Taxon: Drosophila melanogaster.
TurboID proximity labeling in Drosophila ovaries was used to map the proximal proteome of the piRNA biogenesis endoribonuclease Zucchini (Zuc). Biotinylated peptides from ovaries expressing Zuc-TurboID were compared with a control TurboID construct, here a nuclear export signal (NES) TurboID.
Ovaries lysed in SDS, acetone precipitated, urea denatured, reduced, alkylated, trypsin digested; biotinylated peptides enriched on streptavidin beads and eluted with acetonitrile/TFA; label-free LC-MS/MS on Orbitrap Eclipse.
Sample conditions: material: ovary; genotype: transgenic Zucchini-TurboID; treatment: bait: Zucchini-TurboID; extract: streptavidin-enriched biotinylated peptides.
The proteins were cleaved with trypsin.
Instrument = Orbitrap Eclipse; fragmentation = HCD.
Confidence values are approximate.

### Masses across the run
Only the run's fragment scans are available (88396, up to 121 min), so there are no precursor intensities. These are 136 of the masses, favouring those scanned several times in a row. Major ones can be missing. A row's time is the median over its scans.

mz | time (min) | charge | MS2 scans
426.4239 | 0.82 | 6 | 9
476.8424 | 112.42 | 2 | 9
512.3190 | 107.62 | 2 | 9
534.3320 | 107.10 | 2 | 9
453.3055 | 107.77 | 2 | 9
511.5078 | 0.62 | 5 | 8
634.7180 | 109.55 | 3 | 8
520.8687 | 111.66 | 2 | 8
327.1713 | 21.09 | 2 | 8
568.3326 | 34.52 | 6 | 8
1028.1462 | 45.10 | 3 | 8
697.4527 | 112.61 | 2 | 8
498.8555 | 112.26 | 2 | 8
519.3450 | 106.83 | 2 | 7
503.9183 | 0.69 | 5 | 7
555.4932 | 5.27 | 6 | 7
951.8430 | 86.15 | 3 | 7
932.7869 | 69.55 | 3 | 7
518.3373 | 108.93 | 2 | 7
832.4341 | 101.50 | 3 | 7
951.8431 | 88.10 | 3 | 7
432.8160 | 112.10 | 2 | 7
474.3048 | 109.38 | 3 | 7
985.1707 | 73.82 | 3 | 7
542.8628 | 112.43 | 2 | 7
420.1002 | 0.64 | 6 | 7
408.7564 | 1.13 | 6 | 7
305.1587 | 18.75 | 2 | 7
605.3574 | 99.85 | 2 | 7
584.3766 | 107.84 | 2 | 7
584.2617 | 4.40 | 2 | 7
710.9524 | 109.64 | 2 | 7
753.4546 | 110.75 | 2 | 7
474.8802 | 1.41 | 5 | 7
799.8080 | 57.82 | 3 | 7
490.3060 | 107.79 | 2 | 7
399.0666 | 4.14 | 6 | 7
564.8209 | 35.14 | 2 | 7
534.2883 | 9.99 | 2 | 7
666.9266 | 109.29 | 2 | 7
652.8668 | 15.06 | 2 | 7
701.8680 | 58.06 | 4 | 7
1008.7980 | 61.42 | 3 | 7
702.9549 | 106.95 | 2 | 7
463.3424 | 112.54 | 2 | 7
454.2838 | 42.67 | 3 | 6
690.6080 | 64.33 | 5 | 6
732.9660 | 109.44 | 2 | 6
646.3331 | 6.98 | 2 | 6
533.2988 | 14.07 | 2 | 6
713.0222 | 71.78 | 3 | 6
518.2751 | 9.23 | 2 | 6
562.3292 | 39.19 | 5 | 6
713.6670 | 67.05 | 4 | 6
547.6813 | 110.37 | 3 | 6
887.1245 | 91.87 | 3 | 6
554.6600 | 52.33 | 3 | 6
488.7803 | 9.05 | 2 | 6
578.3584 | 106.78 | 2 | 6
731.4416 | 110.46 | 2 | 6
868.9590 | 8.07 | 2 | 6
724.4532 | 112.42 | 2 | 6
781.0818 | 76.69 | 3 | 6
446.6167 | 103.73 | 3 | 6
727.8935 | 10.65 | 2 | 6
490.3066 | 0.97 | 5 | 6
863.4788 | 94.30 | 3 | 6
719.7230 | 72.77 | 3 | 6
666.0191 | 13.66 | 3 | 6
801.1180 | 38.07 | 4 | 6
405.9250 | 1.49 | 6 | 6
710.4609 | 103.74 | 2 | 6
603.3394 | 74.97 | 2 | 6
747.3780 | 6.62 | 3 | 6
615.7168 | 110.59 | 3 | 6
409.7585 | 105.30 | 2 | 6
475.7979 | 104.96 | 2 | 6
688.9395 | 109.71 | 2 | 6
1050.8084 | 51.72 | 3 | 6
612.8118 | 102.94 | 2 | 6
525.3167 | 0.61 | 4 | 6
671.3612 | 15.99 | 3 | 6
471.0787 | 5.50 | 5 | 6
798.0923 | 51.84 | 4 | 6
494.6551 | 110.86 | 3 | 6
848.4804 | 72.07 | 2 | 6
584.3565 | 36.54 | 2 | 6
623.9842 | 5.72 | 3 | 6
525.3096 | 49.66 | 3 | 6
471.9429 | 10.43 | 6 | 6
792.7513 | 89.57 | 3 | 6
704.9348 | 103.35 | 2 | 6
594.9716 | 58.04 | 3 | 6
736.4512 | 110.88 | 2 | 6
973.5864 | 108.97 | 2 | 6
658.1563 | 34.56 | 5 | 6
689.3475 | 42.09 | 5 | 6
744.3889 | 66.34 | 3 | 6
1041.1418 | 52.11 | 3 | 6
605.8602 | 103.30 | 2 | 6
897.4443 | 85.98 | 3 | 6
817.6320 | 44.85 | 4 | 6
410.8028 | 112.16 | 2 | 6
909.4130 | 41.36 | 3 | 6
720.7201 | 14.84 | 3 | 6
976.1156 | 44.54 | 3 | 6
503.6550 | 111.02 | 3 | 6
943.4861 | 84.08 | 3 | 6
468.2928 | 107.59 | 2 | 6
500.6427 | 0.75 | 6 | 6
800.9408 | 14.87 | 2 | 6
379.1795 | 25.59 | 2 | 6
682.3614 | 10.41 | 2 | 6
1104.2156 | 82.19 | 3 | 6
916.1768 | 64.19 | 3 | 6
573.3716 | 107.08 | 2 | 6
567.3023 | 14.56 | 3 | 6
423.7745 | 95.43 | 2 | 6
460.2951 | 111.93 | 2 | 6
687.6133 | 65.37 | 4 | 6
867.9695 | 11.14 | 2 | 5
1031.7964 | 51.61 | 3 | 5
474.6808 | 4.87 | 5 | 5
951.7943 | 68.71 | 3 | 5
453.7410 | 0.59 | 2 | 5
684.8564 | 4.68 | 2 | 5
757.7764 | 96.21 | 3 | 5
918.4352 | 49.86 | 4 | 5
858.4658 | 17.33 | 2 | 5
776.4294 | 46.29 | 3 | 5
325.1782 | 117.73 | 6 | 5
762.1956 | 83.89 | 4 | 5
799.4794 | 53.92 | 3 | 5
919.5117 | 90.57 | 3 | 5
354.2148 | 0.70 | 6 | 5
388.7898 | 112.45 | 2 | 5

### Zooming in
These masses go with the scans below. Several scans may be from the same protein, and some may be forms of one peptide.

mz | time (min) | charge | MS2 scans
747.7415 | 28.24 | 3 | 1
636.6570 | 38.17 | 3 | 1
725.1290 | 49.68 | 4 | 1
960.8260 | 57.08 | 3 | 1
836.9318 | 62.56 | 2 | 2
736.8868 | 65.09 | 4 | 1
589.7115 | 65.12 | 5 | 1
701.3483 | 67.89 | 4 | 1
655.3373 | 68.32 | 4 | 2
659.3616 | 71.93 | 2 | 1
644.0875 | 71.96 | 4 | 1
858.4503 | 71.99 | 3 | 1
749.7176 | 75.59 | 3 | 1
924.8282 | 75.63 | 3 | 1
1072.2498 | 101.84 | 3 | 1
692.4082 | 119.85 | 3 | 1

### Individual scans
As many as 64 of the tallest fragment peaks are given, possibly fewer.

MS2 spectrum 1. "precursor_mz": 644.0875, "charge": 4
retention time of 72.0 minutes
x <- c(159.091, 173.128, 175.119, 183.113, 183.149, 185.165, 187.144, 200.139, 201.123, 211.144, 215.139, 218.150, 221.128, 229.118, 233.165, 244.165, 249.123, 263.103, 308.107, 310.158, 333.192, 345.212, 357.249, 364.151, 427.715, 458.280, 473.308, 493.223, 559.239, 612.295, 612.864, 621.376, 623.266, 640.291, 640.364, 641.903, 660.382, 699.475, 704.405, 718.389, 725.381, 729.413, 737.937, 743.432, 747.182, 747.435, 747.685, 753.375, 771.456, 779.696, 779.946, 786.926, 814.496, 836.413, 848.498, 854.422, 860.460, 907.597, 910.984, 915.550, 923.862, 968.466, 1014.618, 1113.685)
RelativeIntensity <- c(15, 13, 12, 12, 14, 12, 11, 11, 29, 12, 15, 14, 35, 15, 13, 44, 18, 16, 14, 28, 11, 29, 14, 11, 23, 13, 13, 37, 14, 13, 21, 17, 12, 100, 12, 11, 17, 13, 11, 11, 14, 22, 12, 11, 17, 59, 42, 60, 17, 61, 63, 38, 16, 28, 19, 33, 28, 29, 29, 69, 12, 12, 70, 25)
Peak labels:
y2 +PK: 244.165
y3 +T: 345.212
y4 +K: 473.308
y6 +LL: 699.475
y7 +D: 814.496
y8 +T: 915.550
y8²⁺: 458.280
y9 +V: 1014.618
y10 +V: 1113.685
y11²⁺ +Q: 621.376
y13²⁺ +SE: 729.413
y14²⁺ +D: 786.926
y15²⁺ +F: 860.460
y16²⁺ +T: 910.984
b3 +KGF: 333.192
b4 +C[+57.0215]: 493.223
b5 +F: 640.291
b6 +I: 753.375
b7 +T: 854.422
b7²⁺: 427.715
y11-NH3²⁺: 612.864
b5-NH3: 623.266
b7-H2O: 836.413
a5: 612.295
a6: 725.381
VT-CO internal: 173.128
VT-H2O internal: 183.113
IT-CO internal: 187.144
VT internal: 201.123
IT internal: 215.139
TF-CO internal: 221.128
DL internal: 229.118
TF internal: 249.123
FD internal: 263.103
FC[+57.0215] internal: 308.107
TFD internal: 364.151
Proposed peptide: KGFC[+57.0215]FITFDSEQVVTDLLKTPK
Est. probability: 0.99
Source protein: RNA-binding protein squid (sqd, Q08473)

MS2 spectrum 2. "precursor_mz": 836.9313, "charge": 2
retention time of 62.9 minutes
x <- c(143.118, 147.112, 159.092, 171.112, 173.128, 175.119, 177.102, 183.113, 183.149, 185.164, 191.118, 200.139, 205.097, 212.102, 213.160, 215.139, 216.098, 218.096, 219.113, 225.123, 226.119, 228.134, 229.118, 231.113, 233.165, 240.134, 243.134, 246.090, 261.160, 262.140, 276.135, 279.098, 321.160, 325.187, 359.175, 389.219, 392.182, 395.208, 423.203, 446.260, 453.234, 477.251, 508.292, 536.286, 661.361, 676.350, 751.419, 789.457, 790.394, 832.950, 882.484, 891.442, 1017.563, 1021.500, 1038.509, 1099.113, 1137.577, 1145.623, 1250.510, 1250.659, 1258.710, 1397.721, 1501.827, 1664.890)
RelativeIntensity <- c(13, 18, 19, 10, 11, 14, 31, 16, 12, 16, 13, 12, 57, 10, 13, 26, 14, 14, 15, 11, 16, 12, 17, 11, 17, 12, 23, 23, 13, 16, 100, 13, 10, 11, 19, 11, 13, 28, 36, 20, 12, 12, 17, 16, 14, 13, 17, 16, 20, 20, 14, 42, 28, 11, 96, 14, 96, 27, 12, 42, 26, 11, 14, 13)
Peak labels:
y1 +K: 147.112
y2 +D: 262.140
y4 +AI: 446.260
y6 +TE: 676.350
y7 +N: 790.394
y8 +T: 891.442
y9 +F: 1038.509
y10 +V: 1137.577
y11 +I: 1250.659
y12 +F: 1397.721
b2 +GF: 205.097
b3 +A: 276.135
b4 +F: 423.203
b5 +I: 536.286
a2: 177.102
a4: 395.208
a5: 508.292
IV-CO internal: 185.164
FA-CO internal: 191.118
IV internal: 213.160
TN internal: 216.098
FA internal: 219.113
ID internal: 229.118
FI-CO internal: 233.165
FI internal: 261.160
Proposed peptide: GFAFIVFTNTEAIDK
Est. probability: 0.99
Source protein: RNA-binding protein squid (sqd, Q08473)
Probably co-isolated: ELIDYIVYGSVIQEVKTSNIAR [z=3] - y1 175.119, b2 243.134, y6 661.361, y7 789.457, y9 1017.563, y10 1145.623, y11 1258.710, y14 1501.827, y15 1664.890

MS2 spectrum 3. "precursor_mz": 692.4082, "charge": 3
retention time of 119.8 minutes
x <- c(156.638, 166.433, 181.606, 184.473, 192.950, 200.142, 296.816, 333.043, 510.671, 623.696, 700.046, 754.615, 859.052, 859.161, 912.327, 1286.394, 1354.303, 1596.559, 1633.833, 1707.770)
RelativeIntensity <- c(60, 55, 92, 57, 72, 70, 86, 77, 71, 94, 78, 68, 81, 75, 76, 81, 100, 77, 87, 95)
Peak labels: none
Proposed peptide: unassigned

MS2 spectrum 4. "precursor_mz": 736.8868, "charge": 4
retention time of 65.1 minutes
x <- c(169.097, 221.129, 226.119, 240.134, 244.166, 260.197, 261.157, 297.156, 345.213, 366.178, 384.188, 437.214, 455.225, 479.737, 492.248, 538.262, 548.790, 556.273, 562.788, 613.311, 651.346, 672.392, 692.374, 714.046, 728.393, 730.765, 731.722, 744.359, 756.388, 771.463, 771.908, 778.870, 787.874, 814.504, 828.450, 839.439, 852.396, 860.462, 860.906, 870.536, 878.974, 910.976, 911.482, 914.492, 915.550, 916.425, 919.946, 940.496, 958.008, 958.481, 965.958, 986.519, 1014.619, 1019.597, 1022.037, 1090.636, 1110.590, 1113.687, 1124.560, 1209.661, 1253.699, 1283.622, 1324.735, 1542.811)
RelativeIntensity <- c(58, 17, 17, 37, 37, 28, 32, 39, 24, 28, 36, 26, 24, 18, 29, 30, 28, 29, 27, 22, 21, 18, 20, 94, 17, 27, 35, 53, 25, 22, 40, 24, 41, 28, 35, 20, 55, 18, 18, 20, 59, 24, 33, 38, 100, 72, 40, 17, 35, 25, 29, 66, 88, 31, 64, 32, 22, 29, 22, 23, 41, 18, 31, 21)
Relative to scan 1, the neutral mass is about 371.20 Da heavier. The peaks in common include that scan's y2, y3, y7, y8, y9, y10 and y15²⁺. Moved by the same mass, divided by the ion's charge: scan 1's b6 to 1124.560 (b9 here), b7²⁺ to 613.311 (b10²⁺ here).
Peak labels:
y2 +PK: 244.166
y3 +T: 345.213
y7: 814.504
y8 +T: 915.550
y9 +V: 1014.619
y10 +V: 1113.687
y15²⁺: 860.462
b9: 1124.560
b9²⁺: 562.788
b10²⁺ +T: 613.311
b12²⁺ +FD: 744.359
b13²⁺ +S: 787.874
b14²⁺ +E: 852.396
b15²⁺ +Q: 916.425
b16²⁺ +V: 965.958
b13-H2O²⁺: 778.870
Proposed peptide: SQRKGFC[+57.0215]FITFDSEQVVTDLLKTPK
Est. probability: 0.90
Source protein: RNA-binding protein squid (sqd, Q08473)

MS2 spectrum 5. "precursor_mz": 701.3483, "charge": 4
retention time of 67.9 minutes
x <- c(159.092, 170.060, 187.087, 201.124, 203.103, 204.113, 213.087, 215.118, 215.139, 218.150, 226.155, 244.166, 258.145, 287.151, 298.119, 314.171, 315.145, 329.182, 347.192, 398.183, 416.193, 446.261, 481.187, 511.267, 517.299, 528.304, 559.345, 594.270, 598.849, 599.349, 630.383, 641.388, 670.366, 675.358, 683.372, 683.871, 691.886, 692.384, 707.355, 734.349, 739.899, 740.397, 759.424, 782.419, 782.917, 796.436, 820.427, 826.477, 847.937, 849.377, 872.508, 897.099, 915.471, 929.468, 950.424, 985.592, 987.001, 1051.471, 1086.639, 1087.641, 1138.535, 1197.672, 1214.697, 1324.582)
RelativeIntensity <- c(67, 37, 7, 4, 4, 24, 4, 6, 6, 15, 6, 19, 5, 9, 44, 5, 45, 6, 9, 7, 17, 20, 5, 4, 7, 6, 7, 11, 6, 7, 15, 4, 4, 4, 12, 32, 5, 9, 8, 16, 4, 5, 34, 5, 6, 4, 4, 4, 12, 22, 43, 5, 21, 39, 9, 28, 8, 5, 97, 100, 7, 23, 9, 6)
Peak labels:
y4: 446.261
y5 +A: 517.299
y7 +GC[+57.0215]: 734.349
y8 +D: 849.377
y9 +T: 950.424
y10 +T: 1051.471
y12 +LC[+57.0215]: 1324.582
y24³⁺: 897.099
b5: 594.270
b6 +I: 707.355
b10: 1138.535
b13²⁺ +LKV: 739.899
b14²⁺ +L: 796.436
y2-H2O: 258.145
y4-NH3²⁺: 215.118
b13²⁺ M+1: 740.397
Proposed peptide: LPDMHILSC[+57.0215]ALKVLC[+57.0215]TTDGC[+57.0215]AGIEK
Est. probability: 0.99
Source protein: Acyl-coenzyme A oxidase (Acox57D-d, Q9W2G8)
Probably co-isolated: WQTLIEAIVEAK [z=2] - y2 218.150, b2 315.145, y3 347.192, b3 416.193, y5 559.345, y6 630.383, y7 759.424, y8 872.508, y9 985.592, y10 1086.639, y11 1214.697

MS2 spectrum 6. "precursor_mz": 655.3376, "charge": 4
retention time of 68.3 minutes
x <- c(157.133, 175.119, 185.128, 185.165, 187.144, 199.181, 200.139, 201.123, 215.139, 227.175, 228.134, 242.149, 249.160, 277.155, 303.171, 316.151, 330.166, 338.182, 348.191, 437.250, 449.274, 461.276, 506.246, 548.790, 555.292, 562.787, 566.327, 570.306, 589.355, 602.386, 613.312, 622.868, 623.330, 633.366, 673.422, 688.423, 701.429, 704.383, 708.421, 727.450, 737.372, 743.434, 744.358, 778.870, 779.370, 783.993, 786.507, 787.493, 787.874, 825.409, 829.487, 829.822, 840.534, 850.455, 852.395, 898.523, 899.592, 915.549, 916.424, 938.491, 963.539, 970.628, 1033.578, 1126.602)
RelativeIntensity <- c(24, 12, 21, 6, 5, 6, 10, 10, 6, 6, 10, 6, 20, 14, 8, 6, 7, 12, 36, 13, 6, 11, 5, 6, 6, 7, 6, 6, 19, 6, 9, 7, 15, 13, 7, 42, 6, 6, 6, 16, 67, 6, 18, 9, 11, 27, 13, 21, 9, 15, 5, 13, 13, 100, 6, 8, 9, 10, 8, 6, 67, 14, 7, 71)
Against scan 4, this peptide measures about 326.20 Da lighter. Recurring here: scan 4's b9²⁺, b10²⁺, b12²⁺, b13²⁺, b14²⁺ and b15²⁺. Moved by the same mass: scan 4's y8 to 589.355 (y5 here), y9 to 688.423 (y6 here), y10 to 787.493 (y7 here).
Peak labels:
y3²⁺ +LLK: 187.144
y5 +TD: 589.355
y6 +V: 688.423
y7 +V: 787.493
y8 +Q: 915.549
b6: 704.383
b8²⁺ +C[+57.0215]F: 506.246
b9²⁺ +I: 562.787
b10²⁺ +T: 613.312
b12²⁺ +FD: 744.358
b13²⁺ +S: 787.874
b14²⁺ +E: 852.395
b15²⁺ +Q: 916.424
y8-NH3: 898.523
y8-H2O²⁺: 449.274
b13-H2O²⁺: 778.870
VTD internal: 316.151
TDL internal: 330.166
b13-H2O²⁺ M+1: 779.370
Proposed peptide: SQRKGFC[+57.0215]FITFDSEQVVTDLLK
Est. probability: 0.99
Source protein: RNA-binding protein squid (sqd, Q08473)
Probably co-isolated: ALYLLNWVYR [z=2] - y1 175.119, b2 185.128, y2 338.182, b3 348.191, y3 437.250, b4 461.276, y4 623.330, y5 737.372, y6 850.455, y7 963.539, y8 1126.602

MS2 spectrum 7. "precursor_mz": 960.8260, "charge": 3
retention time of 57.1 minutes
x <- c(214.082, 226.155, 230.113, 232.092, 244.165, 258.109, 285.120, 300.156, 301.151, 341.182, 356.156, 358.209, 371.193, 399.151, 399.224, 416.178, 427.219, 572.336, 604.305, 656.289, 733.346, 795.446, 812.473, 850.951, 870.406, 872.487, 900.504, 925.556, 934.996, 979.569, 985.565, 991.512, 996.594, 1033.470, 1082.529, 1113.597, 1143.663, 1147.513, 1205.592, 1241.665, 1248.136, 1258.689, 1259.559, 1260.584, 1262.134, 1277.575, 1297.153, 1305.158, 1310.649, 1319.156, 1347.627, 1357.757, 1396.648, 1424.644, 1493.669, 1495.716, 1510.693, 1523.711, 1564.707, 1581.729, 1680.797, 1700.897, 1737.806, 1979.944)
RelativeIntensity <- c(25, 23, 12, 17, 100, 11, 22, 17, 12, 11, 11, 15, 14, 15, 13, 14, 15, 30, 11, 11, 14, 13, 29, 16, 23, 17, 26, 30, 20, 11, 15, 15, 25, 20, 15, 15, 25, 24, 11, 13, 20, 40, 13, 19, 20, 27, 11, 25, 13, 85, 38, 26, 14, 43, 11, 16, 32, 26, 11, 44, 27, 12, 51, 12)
Peak labels:
y2 +PK: 244.165
y3 +N: 358.209
y7: 812.473
y8 +L: 925.556
y9 +A: 996.594
y10 +F: 1143.663
y10²⁺: 572.336
y11 +D: 1258.689
y12 +V: 1357.757
b4: 427.219
b6 +ND: 656.289
b12: 1277.575
b13 +F: 1424.644
b14 +V: 1523.711
b16 +VD: 1737.806
b22²⁺: 1205.592
b23²⁺ +L: 1262.134
b24²⁺ +N: 1319.156
y2-H2O: 226.155
y3-NH3: 341.182
y7-NH3: 795.446
y9-NH3: 979.569
y11-NH3: 1241.665
b12-H2O: 1259.559
b24-NH3²⁺: 1310.649
a4: 399.224
a13: 1396.648
a14: 1495.716
Proposed peptide: [-17.0265]-QTLTNDYGRTGSFVVDFALGRQLNPK
Est. probability: 0.99
Source protein: Lamin-B receptor (LBR, Q8MLV1)
Probably co-isolated: SGSAADTQAIADIVAYSLNYHENQTNK [z=3] - b3 232.092, y5 604.305, y6 733.346, y7 870.406, y8 1033.470, y9 1147.513, y11 1347.627, y12 1510.693, y13 1581.729, y14 1680.797, y17 1979.944

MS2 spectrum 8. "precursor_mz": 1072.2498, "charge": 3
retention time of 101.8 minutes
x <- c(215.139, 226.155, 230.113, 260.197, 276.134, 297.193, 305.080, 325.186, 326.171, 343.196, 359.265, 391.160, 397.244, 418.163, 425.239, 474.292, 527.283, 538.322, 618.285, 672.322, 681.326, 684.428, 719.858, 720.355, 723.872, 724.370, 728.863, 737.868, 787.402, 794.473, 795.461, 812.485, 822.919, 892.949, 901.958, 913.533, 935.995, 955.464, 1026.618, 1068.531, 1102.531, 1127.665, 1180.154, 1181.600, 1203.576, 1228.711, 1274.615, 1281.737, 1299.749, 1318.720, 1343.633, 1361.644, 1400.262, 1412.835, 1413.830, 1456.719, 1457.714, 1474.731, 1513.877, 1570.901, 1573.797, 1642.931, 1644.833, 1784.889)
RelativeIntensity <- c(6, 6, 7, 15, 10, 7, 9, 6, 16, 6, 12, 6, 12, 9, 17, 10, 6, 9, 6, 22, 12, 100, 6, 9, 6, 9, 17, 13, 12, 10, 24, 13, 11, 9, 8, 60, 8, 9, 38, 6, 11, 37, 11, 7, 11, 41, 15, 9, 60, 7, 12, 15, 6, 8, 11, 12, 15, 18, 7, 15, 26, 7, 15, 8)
Peak labels:
y2 +LK: 260.197
y3 +V: 359.265
y4 +D: 474.292
y6 +PL: 684.428
y7 +Q: 812.485
y8 +T: 913.533
y9 +L: 1026.618
y10 +T: 1127.665
y11 +T: 1228.711
y12 +A: 1299.749
y13 +I: 1412.835
y14 +T: 1513.877
y15 +G: 1570.901
b2 +FQ: 276.134
b3 +D: 391.160
b5 +NL: 618.285
b8 +VTH: 955.464
b9 +F: 1102.531
b10 +T: 1203.576
b11 +A: 1274.615
b12 +S: 1361.644
b12²⁺: 681.326
b13 +L: 1474.731
b13²⁺: 737.868
b14 +V: 1573.797
b14²⁺: 787.402
b15 +A: 1644.833
b15²⁺: 822.919
b17²⁺ +GT: 901.958
y7-H2O: 794.473
y7-NH3: 795.461
y12-H2O: 1281.737
b12-H2O: 1343.633
b12-H2O²⁺: 672.322
b13-H2O: 1456.719
b13-NH3: 1457.714
b13-H2O²⁺: 728.863
b17-H2O: 1784.889
b17-H2O²⁺: 892.949
TI internal: 215.139
TQ internal: 230.113
LTQ-H2O internal: 325.186
PLD internal: 326.171
LTQ internal: 343.196
PLDV internal: 425.239
PLDVL internal: 538.322
y13 M+1: 1413.830
Proposed peptide: FQDNLVTHFTASLVAGTIATTLTQPLDVLK
Est. probability: 0.99
Source protein: BcDNA.GH02431 (Dic1, Q9Y166)

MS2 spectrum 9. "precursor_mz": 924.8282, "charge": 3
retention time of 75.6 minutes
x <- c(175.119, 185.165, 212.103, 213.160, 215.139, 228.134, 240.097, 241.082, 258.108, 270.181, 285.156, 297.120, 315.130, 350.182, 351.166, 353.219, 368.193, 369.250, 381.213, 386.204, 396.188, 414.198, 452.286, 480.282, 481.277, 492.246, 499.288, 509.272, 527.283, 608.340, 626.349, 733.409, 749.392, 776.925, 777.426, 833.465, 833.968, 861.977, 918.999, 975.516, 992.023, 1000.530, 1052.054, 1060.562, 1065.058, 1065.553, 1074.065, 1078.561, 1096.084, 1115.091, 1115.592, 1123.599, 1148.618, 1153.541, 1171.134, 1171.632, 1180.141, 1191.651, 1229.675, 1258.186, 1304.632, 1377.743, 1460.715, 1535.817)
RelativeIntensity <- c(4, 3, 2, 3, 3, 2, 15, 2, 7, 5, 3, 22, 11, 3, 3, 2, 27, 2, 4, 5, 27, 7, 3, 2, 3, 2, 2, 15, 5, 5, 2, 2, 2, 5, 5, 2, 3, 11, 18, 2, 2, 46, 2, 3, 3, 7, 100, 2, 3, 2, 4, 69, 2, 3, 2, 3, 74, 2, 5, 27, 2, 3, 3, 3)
Peak labels:
y1 +R: 175.119
y13²⁺: 733.409
y14²⁺ +S: 776.925
y15²⁺ +L: 833.465
y16²⁺ +G: 861.977
y17²⁺ +N: 918.999
y18²⁺ +Y: 1000.530
y19²⁺ +F: 1074.065
y20²⁺ +V: 1123.599
y21²⁺ +L: 1180.141
y22²⁺ +V: 1229.675
y23²⁺ +G: 1258.186
b2 +EQ: 258.108
b3 +G: 315.130
b4 +V: 414.198
b5 +L: 527.283
b6 +V: 626.349
y9-NH3: 1078.561
y10-NH3: 1191.651
y12-NH3: 1377.743
y14-NH3: 1535.817
y18-NH3²⁺: 992.023
y19-H2O²⁺: 1065.058
y19-NH3²⁺: 1065.553
y20-NH3²⁺: 1115.091
y21-H2O²⁺: 1171.134
y21-NH3²⁺: 1171.632
b2-H2O: 240.097
b2-NH3: 241.082
b3-H2O: 297.120
b4-H2O: 396.188
b5-H2O: 509.272
b6-H2O: 608.340
a4: 386.204
a5: 499.288
VL-CO internal: 185.165
VL internal: 213.160
LT internal: 215.139
GVL internal: 270.181
QGV internal: 285.156
GVLV internal: 369.250
y14²⁺ M+1: 777.426
y15²⁺ M+1: 833.968
y20-NH3²⁺ M+1: 1115.592
Proposed peptide: EQGVLVFYNGLSASVLRQLTYSTAR
Est. probability: 0.99
Source protein: BcDNA.GH02431 (Dic1, Q9Y166)

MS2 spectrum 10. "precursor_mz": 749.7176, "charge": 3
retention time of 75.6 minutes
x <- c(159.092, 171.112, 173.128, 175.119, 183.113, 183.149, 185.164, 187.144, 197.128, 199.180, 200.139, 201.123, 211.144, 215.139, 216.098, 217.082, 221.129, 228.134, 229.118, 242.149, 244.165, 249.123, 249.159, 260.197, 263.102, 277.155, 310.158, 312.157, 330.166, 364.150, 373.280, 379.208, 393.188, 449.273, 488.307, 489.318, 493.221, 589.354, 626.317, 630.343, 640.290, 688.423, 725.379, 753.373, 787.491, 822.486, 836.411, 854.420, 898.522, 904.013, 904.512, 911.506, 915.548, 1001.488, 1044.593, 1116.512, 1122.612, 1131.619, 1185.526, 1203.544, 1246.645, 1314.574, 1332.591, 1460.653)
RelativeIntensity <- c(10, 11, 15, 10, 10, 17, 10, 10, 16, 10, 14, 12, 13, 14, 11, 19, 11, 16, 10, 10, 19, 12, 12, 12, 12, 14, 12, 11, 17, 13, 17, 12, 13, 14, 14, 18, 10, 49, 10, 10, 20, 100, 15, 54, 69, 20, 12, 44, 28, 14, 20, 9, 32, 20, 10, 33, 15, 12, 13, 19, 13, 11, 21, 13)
Against scan 1, the neutral mass is about 326.19 Da lighter. The peaks in common include that scan's b4, b5, b6 and b7. Shifted by that mass: that scan's y6 to 373.280 (y3 here), y7 to 488.307 (y4 here), y8 to 589.354 (y5 here), y9 to 688.423 (y6 here), y10 to 787.491 (y7 here).
Peak labels:
y2 +LK: 260.197
y3 +L: 373.280
y3²⁺: 187.144
y4 +D: 488.307
y5 +T: 589.354
y6 +V: 688.423
y7 +V: 787.491
y8 +Q: 915.548
y9 +E: 1044.593
y10 +S: 1131.619
y11 +D: 1246.645
b4: 493.221
b5 +F: 640.290
b6 +I: 753.373
b7 +T: 854.420
b8 +F: 1001.488
b9 +D: 1116.512
b10 +S: 1203.544
b11 +E: 1332.591
b12 +Q: 1460.653
y8-NH3: 898.522
y8-H2O²⁺: 449.273
b7-H2O: 836.411
b11-H2O: 1314.574
a6: 725.379
VT-CO internal: 173.128
VT-H2O internal: 183.113
IT-H2O internal: 197.128
QV-CO internal: 200.139
VT internal: 201.123
IT internal: 215.139
SE internal: 217.082
TF-CO internal: 221.129
QV internal: 228.134
DL internal: 229.118
TF internal: 249.123
FD internal: 263.102
TDL-H2O internal: 312.157
TDL internal: 330.166
TFD internal: 364.150
Proposed peptide: KGFC[+57.0215]FITFDSEQVVTDLLK
Est. probability: 0.99
Source protein: RNA-binding protein squid (sqd, Q08473)

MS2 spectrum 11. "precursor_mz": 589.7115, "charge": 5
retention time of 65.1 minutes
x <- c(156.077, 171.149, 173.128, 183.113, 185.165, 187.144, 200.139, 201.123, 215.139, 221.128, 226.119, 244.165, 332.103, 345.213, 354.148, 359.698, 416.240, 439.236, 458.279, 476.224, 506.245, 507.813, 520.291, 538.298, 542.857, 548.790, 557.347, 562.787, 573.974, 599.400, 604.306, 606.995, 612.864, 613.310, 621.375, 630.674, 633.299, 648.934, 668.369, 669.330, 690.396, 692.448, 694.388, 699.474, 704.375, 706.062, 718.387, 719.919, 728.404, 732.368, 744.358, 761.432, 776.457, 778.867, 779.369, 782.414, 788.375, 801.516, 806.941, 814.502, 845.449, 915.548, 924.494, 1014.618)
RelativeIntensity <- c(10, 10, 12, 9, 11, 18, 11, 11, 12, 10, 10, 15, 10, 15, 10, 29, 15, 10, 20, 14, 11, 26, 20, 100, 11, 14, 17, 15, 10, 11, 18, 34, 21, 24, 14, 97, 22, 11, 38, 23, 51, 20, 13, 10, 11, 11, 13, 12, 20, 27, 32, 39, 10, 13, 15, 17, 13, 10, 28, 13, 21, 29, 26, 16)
Same neutral mass as scan 4, at another charge and at about the same time. The peaks in common include scan 4's b9²⁺, b10²⁺, b12²⁺, y2, y3, y7, y8 and y9.
Peak labels:
y2 +PK: 244.165
y3 +T: 345.213
y6 +LLK: 699.474
y7 +D: 814.502
y8 +T: 915.548
y8²⁺: 458.279
y9 +V: 1014.618
y9²⁺: 507.813
y10²⁺ +V: 557.347
y11²⁺ +Q: 621.375
y15³⁺: 573.974
b8²⁺: 506.245
b9²⁺ +I: 562.787
b10²⁺ +T: 613.310
b12²⁺ +FD: 744.358
y11-NH3²⁺: 612.864
b10-H2O²⁺: 604.306
b13-H2O²⁺: 778.867
b13-H2O²⁺ M+1: 779.369
Proposed peptide: SQRKGFC[+57.0215]FITFDSEQVVTDLLKTPK
Est. probability: 0.99
Source protein: RNA-binding protein squid (sqd, Q08473)

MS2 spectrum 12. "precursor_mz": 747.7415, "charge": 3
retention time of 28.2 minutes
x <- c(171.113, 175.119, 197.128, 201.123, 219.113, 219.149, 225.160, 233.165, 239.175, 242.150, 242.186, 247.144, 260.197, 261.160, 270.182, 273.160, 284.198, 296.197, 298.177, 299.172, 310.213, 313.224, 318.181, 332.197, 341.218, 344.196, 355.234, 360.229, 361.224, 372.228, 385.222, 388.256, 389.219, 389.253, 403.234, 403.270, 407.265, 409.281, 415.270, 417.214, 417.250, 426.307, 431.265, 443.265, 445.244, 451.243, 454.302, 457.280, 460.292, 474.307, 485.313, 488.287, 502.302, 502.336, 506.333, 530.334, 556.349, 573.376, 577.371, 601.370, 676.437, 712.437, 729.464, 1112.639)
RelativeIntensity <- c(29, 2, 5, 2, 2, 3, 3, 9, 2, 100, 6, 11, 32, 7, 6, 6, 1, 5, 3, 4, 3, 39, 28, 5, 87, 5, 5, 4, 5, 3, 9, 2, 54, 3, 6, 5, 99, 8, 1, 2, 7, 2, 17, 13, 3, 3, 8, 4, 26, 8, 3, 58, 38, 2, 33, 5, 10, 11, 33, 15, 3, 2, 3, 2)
Peak labels: none
Proposed peptide: none found

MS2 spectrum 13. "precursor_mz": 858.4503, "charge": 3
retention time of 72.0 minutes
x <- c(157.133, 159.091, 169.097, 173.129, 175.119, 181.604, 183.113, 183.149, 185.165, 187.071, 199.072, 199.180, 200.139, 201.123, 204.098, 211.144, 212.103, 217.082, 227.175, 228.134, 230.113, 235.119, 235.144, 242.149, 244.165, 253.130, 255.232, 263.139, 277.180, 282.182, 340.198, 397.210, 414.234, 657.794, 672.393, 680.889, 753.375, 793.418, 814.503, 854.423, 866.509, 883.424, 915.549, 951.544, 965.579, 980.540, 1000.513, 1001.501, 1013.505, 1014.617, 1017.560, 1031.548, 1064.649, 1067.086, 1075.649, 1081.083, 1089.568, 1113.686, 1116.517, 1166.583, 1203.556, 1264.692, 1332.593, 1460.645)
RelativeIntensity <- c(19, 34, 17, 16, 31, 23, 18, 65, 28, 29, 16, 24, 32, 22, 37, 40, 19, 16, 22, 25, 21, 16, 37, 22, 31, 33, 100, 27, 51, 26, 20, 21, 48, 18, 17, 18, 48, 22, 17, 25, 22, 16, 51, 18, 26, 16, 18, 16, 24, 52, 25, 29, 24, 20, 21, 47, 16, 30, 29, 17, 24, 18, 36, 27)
The same neutral mass as scan 1, in a different charge state and at about the same time. The peaks in common include scan 1's b6, b7, y2, y7, y8, y9 and y10.
Peak labels:
y2 +PK: 244.165
y7: 814.503
y8 +T: 915.549
y9 +V: 1014.617
y10 +V: 1113.686
b6: 753.375
b7 +T: 854.423
b9 +FD: 1116.517
b10 +S: 1203.556
b11 +E: 1332.593
b12 +Q: 1460.645
b2-NH3: 169.097
b11-H2O²⁺: 657.794
Proposed peptide: KGFC[+57.0215]FITFDSEQVVTDLLKTPK
Est. probability: 0.99
Source protein: RNA-binding protein squid (sqd, Q08473)

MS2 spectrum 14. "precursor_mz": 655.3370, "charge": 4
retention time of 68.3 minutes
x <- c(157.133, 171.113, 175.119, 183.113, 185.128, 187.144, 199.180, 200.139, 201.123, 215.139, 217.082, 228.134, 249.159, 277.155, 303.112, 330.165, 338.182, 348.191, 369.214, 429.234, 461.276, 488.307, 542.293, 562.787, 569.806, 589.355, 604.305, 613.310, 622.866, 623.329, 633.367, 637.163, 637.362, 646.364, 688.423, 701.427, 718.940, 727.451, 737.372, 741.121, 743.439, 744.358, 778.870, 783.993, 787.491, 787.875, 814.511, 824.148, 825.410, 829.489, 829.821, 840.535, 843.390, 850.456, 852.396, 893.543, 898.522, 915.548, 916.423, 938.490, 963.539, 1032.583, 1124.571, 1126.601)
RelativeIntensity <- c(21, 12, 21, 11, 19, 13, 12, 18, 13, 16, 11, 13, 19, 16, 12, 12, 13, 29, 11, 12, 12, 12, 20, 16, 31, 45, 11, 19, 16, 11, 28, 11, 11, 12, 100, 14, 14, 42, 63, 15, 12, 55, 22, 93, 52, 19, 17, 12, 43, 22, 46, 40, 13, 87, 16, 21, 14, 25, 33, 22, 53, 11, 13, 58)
The same precursor as scan 6 and at about the same time. Recurring here: that scan's b13²⁺, b14²⁺, b15²⁺, y3²⁺, y5, y6, y7 and y8.
Peak labels:
y3²⁺ +LLK: 187.144
y4 +D: 488.307
y5 +T: 589.355
y6 +V: 688.423
y7 +V: 787.491
y8 +Q: 915.548
b9: 1124.571
b9²⁺: 562.787
b10²⁺ +T: 613.310
b12²⁺ +FD: 744.358
b13²⁺ +S: 787.875
b14²⁺ +E: 852.396
b15²⁺ +Q: 916.423
y8-NH3: 898.522
b10-H2O²⁺: 604.305
b13-H2O²⁺: 778.870
b14-H2O²⁺: 843.390
TDL internal: 330.165
VTDL internal: 429.234
Proposed peptide: SQRKGFC[+57.0215]FITFDSEQVVTDLLK
Est. probability: 0.90
Source protein: RNA-binding protein squid (sqd, Q08473)
Probably co-isolated: ALYLLNWVYR [z=2] - y1 175.119, b2 185.128, y2 338.182, b3 348.191, b4 461.276, y4 623.329, y5 737.372, y6 850.456, y7 963.539, y8 1126.601

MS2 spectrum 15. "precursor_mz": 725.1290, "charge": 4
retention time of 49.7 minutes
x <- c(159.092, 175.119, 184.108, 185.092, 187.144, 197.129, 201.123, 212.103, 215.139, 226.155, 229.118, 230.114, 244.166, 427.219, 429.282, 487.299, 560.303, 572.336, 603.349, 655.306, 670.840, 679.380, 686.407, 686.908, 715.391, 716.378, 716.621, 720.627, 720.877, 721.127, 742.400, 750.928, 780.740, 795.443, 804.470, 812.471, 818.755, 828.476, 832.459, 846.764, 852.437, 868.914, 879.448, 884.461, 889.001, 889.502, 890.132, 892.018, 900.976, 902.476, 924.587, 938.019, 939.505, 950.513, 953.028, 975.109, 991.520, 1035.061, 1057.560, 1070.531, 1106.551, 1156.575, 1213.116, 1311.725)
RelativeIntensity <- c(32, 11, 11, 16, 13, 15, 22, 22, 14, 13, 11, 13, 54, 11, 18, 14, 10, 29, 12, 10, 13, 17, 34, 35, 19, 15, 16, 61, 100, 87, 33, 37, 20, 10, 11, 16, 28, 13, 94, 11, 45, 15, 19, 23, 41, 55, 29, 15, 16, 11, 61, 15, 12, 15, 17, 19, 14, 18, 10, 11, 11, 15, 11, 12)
Against scan 7, the neutral mass is about 17.03 Da heavier. The peaks in common include that scan's y2, y7 and y10²⁺.
Peak labels:
y2 +PK: 244.166
y7: 812.471
y10²⁺ +FAL: 572.336
y12²⁺ +VD: 679.380
y20³⁺: 742.400
y21³⁺ +D: 780.740
y22³⁺ +N: 818.755
y23³⁺ +T: 852.437
y24³⁺ +L: 890.132
b2 +QT: 230.114
y2-H2O: 226.155
y7-NH3: 795.443
b2-H2O: 212.103
b4-NH3: 427.219
b6-H2O: 655.306
b16-H2O²⁺: 868.914
p-H2O⁴⁺: 720.627
p-NH3⁴⁺: 720.877
p-NH3⁴⁺ M+1: 721.127
Proposed peptide: QTLTNDYGRTGSFVVDFALGRQLNPK
Est. probability: 0.90
Source protein: Lamin-B receptor (LBR, Q8MLV1)

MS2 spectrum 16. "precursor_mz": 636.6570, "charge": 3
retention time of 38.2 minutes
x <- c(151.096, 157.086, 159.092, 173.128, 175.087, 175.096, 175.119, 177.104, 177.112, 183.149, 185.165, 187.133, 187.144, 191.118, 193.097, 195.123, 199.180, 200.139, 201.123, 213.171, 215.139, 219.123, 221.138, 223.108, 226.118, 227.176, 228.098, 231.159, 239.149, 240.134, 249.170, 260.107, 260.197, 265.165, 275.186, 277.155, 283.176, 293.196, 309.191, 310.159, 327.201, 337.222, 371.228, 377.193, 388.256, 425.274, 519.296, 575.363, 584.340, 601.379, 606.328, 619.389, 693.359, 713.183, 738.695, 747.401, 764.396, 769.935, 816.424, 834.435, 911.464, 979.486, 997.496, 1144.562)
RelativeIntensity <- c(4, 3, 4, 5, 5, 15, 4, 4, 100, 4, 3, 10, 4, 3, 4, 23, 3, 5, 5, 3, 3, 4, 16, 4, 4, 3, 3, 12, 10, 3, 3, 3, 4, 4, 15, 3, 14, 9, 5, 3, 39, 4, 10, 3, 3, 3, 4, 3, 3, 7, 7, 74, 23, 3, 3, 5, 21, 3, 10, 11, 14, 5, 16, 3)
Peak labels:
y2 +LK: 260.197
y3 +Q: 388.256
y4 +M: 519.296
y5 +S: 606.328
y6 +S: 693.359
y7 +A: 764.396
y8 +F: 911.464
b6: 584.340
b7 +Y: 747.401
b8 +S: 834.435
b9 +Y: 997.496
b10 +F: 1144.562
y3-NH3: 371.228
b8-H2O: 816.424
b9-H2O: 979.486
Proposed peptide: KPLSASYSYFASSMQLK
Est. probability: 0.99
Source protein: Acyl-coenzyme A oxidase (Acox57D-d, Q9W2G8)

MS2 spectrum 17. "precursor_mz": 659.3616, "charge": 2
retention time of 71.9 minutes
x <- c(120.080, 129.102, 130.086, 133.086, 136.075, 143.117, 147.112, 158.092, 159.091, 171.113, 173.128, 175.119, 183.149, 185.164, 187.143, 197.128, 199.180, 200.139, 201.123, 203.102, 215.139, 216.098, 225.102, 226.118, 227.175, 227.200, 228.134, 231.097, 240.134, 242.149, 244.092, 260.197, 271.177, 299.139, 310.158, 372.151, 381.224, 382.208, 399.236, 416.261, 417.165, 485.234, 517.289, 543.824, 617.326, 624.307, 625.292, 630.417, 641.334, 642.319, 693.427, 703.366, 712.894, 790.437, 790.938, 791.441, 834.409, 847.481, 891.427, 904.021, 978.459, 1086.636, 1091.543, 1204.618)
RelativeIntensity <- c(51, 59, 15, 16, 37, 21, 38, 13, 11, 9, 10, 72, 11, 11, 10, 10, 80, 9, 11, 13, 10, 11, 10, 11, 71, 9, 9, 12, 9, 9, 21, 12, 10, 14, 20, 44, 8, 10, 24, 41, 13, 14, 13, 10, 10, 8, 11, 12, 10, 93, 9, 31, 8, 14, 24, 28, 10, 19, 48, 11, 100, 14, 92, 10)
Peak labels:
y1 +R: 175.119
y4 +GWV: 517.289
y5 +W: 703.366
y6 +M: 834.409
y7 +G: 891.427
y8 +S: 978.459
y9 +L: 1091.543
y10 +L: 1204.618
b2 +LL: 227.175
y1-NH3: 158.092
a2: 199.180
W immonium: 159.091
Proposed peptide: LLLSGMWGWVR
Est. probability: 0.99
Source protein: Lamin-B receptor (LBR, Q8MLV1)

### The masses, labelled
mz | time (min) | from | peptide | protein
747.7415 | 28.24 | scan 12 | not assigned | -
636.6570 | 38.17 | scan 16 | KPLSASYSYFASSMQLK | Acox57D-d
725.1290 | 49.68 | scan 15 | QTLTNDYGRTGSFVVDFALGRQLNPK | LBR
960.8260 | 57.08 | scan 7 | [-17.0265]-QTLTNDYGRTGSFVVDFALGRQLNPK | LBR
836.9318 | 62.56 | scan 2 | GFAFIVFTNTEAIDK | sqd
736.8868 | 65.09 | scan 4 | SQRKGFC[+57.0215]FITFDSEQVVTDLLKTPK | sqd
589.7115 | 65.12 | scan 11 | SQRKGFC[+57.0215]FITFDSEQVVTDLLKTPK | sqd
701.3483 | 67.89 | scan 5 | LPDMHILSC[+57.0215]ALKVLC[+57.0215]TTDGC[+57.0215]AGIEK | Acox57D-d
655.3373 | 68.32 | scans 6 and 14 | SQRKGFC[+57.0215]FITFDSEQVVTDLLK | sqd
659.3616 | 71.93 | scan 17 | LLLSGMWGWVR | LBR
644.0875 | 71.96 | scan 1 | KGFC[+57.0215]FITFDSEQVVTDLLKTPK | sqd
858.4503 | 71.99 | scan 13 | KGFC[+57.0215]FITFDSEQVVTDLLKTPK | sqd
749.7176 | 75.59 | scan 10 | KGFC[+57.0215]FITFDSEQVVTDLLK | sqd
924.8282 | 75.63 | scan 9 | EQGVLVFYNGLSASVLRQLTYSTAR | Dic1
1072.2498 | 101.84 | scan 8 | FQDNLVTHFTASLVAGTIATTLTQPLDVLK | Dic1
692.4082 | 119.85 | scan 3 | not assigned | -

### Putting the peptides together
- Scans 1, 2, 4, 6, 10, 11, 13 and 14: 5 peptides of RNA-binding protein squid (sqd, Q08473). These scans cover residues 98-112 and 174-198 of its 344 residues.
- Scans 5 and 16: 2 peptides of Acyl-coenzyme A oxidase (Acox57D-d, Q9W2G8). These scans cover residues 387-411 and 466-482 of its 677 residues.
- Scans 7, 15 and 17: 2 peptides of Lamin-B receptor (LBR, Q8MLV1). These scans cover residues 458-483 and 659-669 of its 741 residues.
- Scans 8 and 9: 2 peptides of BcDNA.GH02431 (Dic1, Q9Y166). These scans cover residues 53-77 and 189-218 of its 280 residues.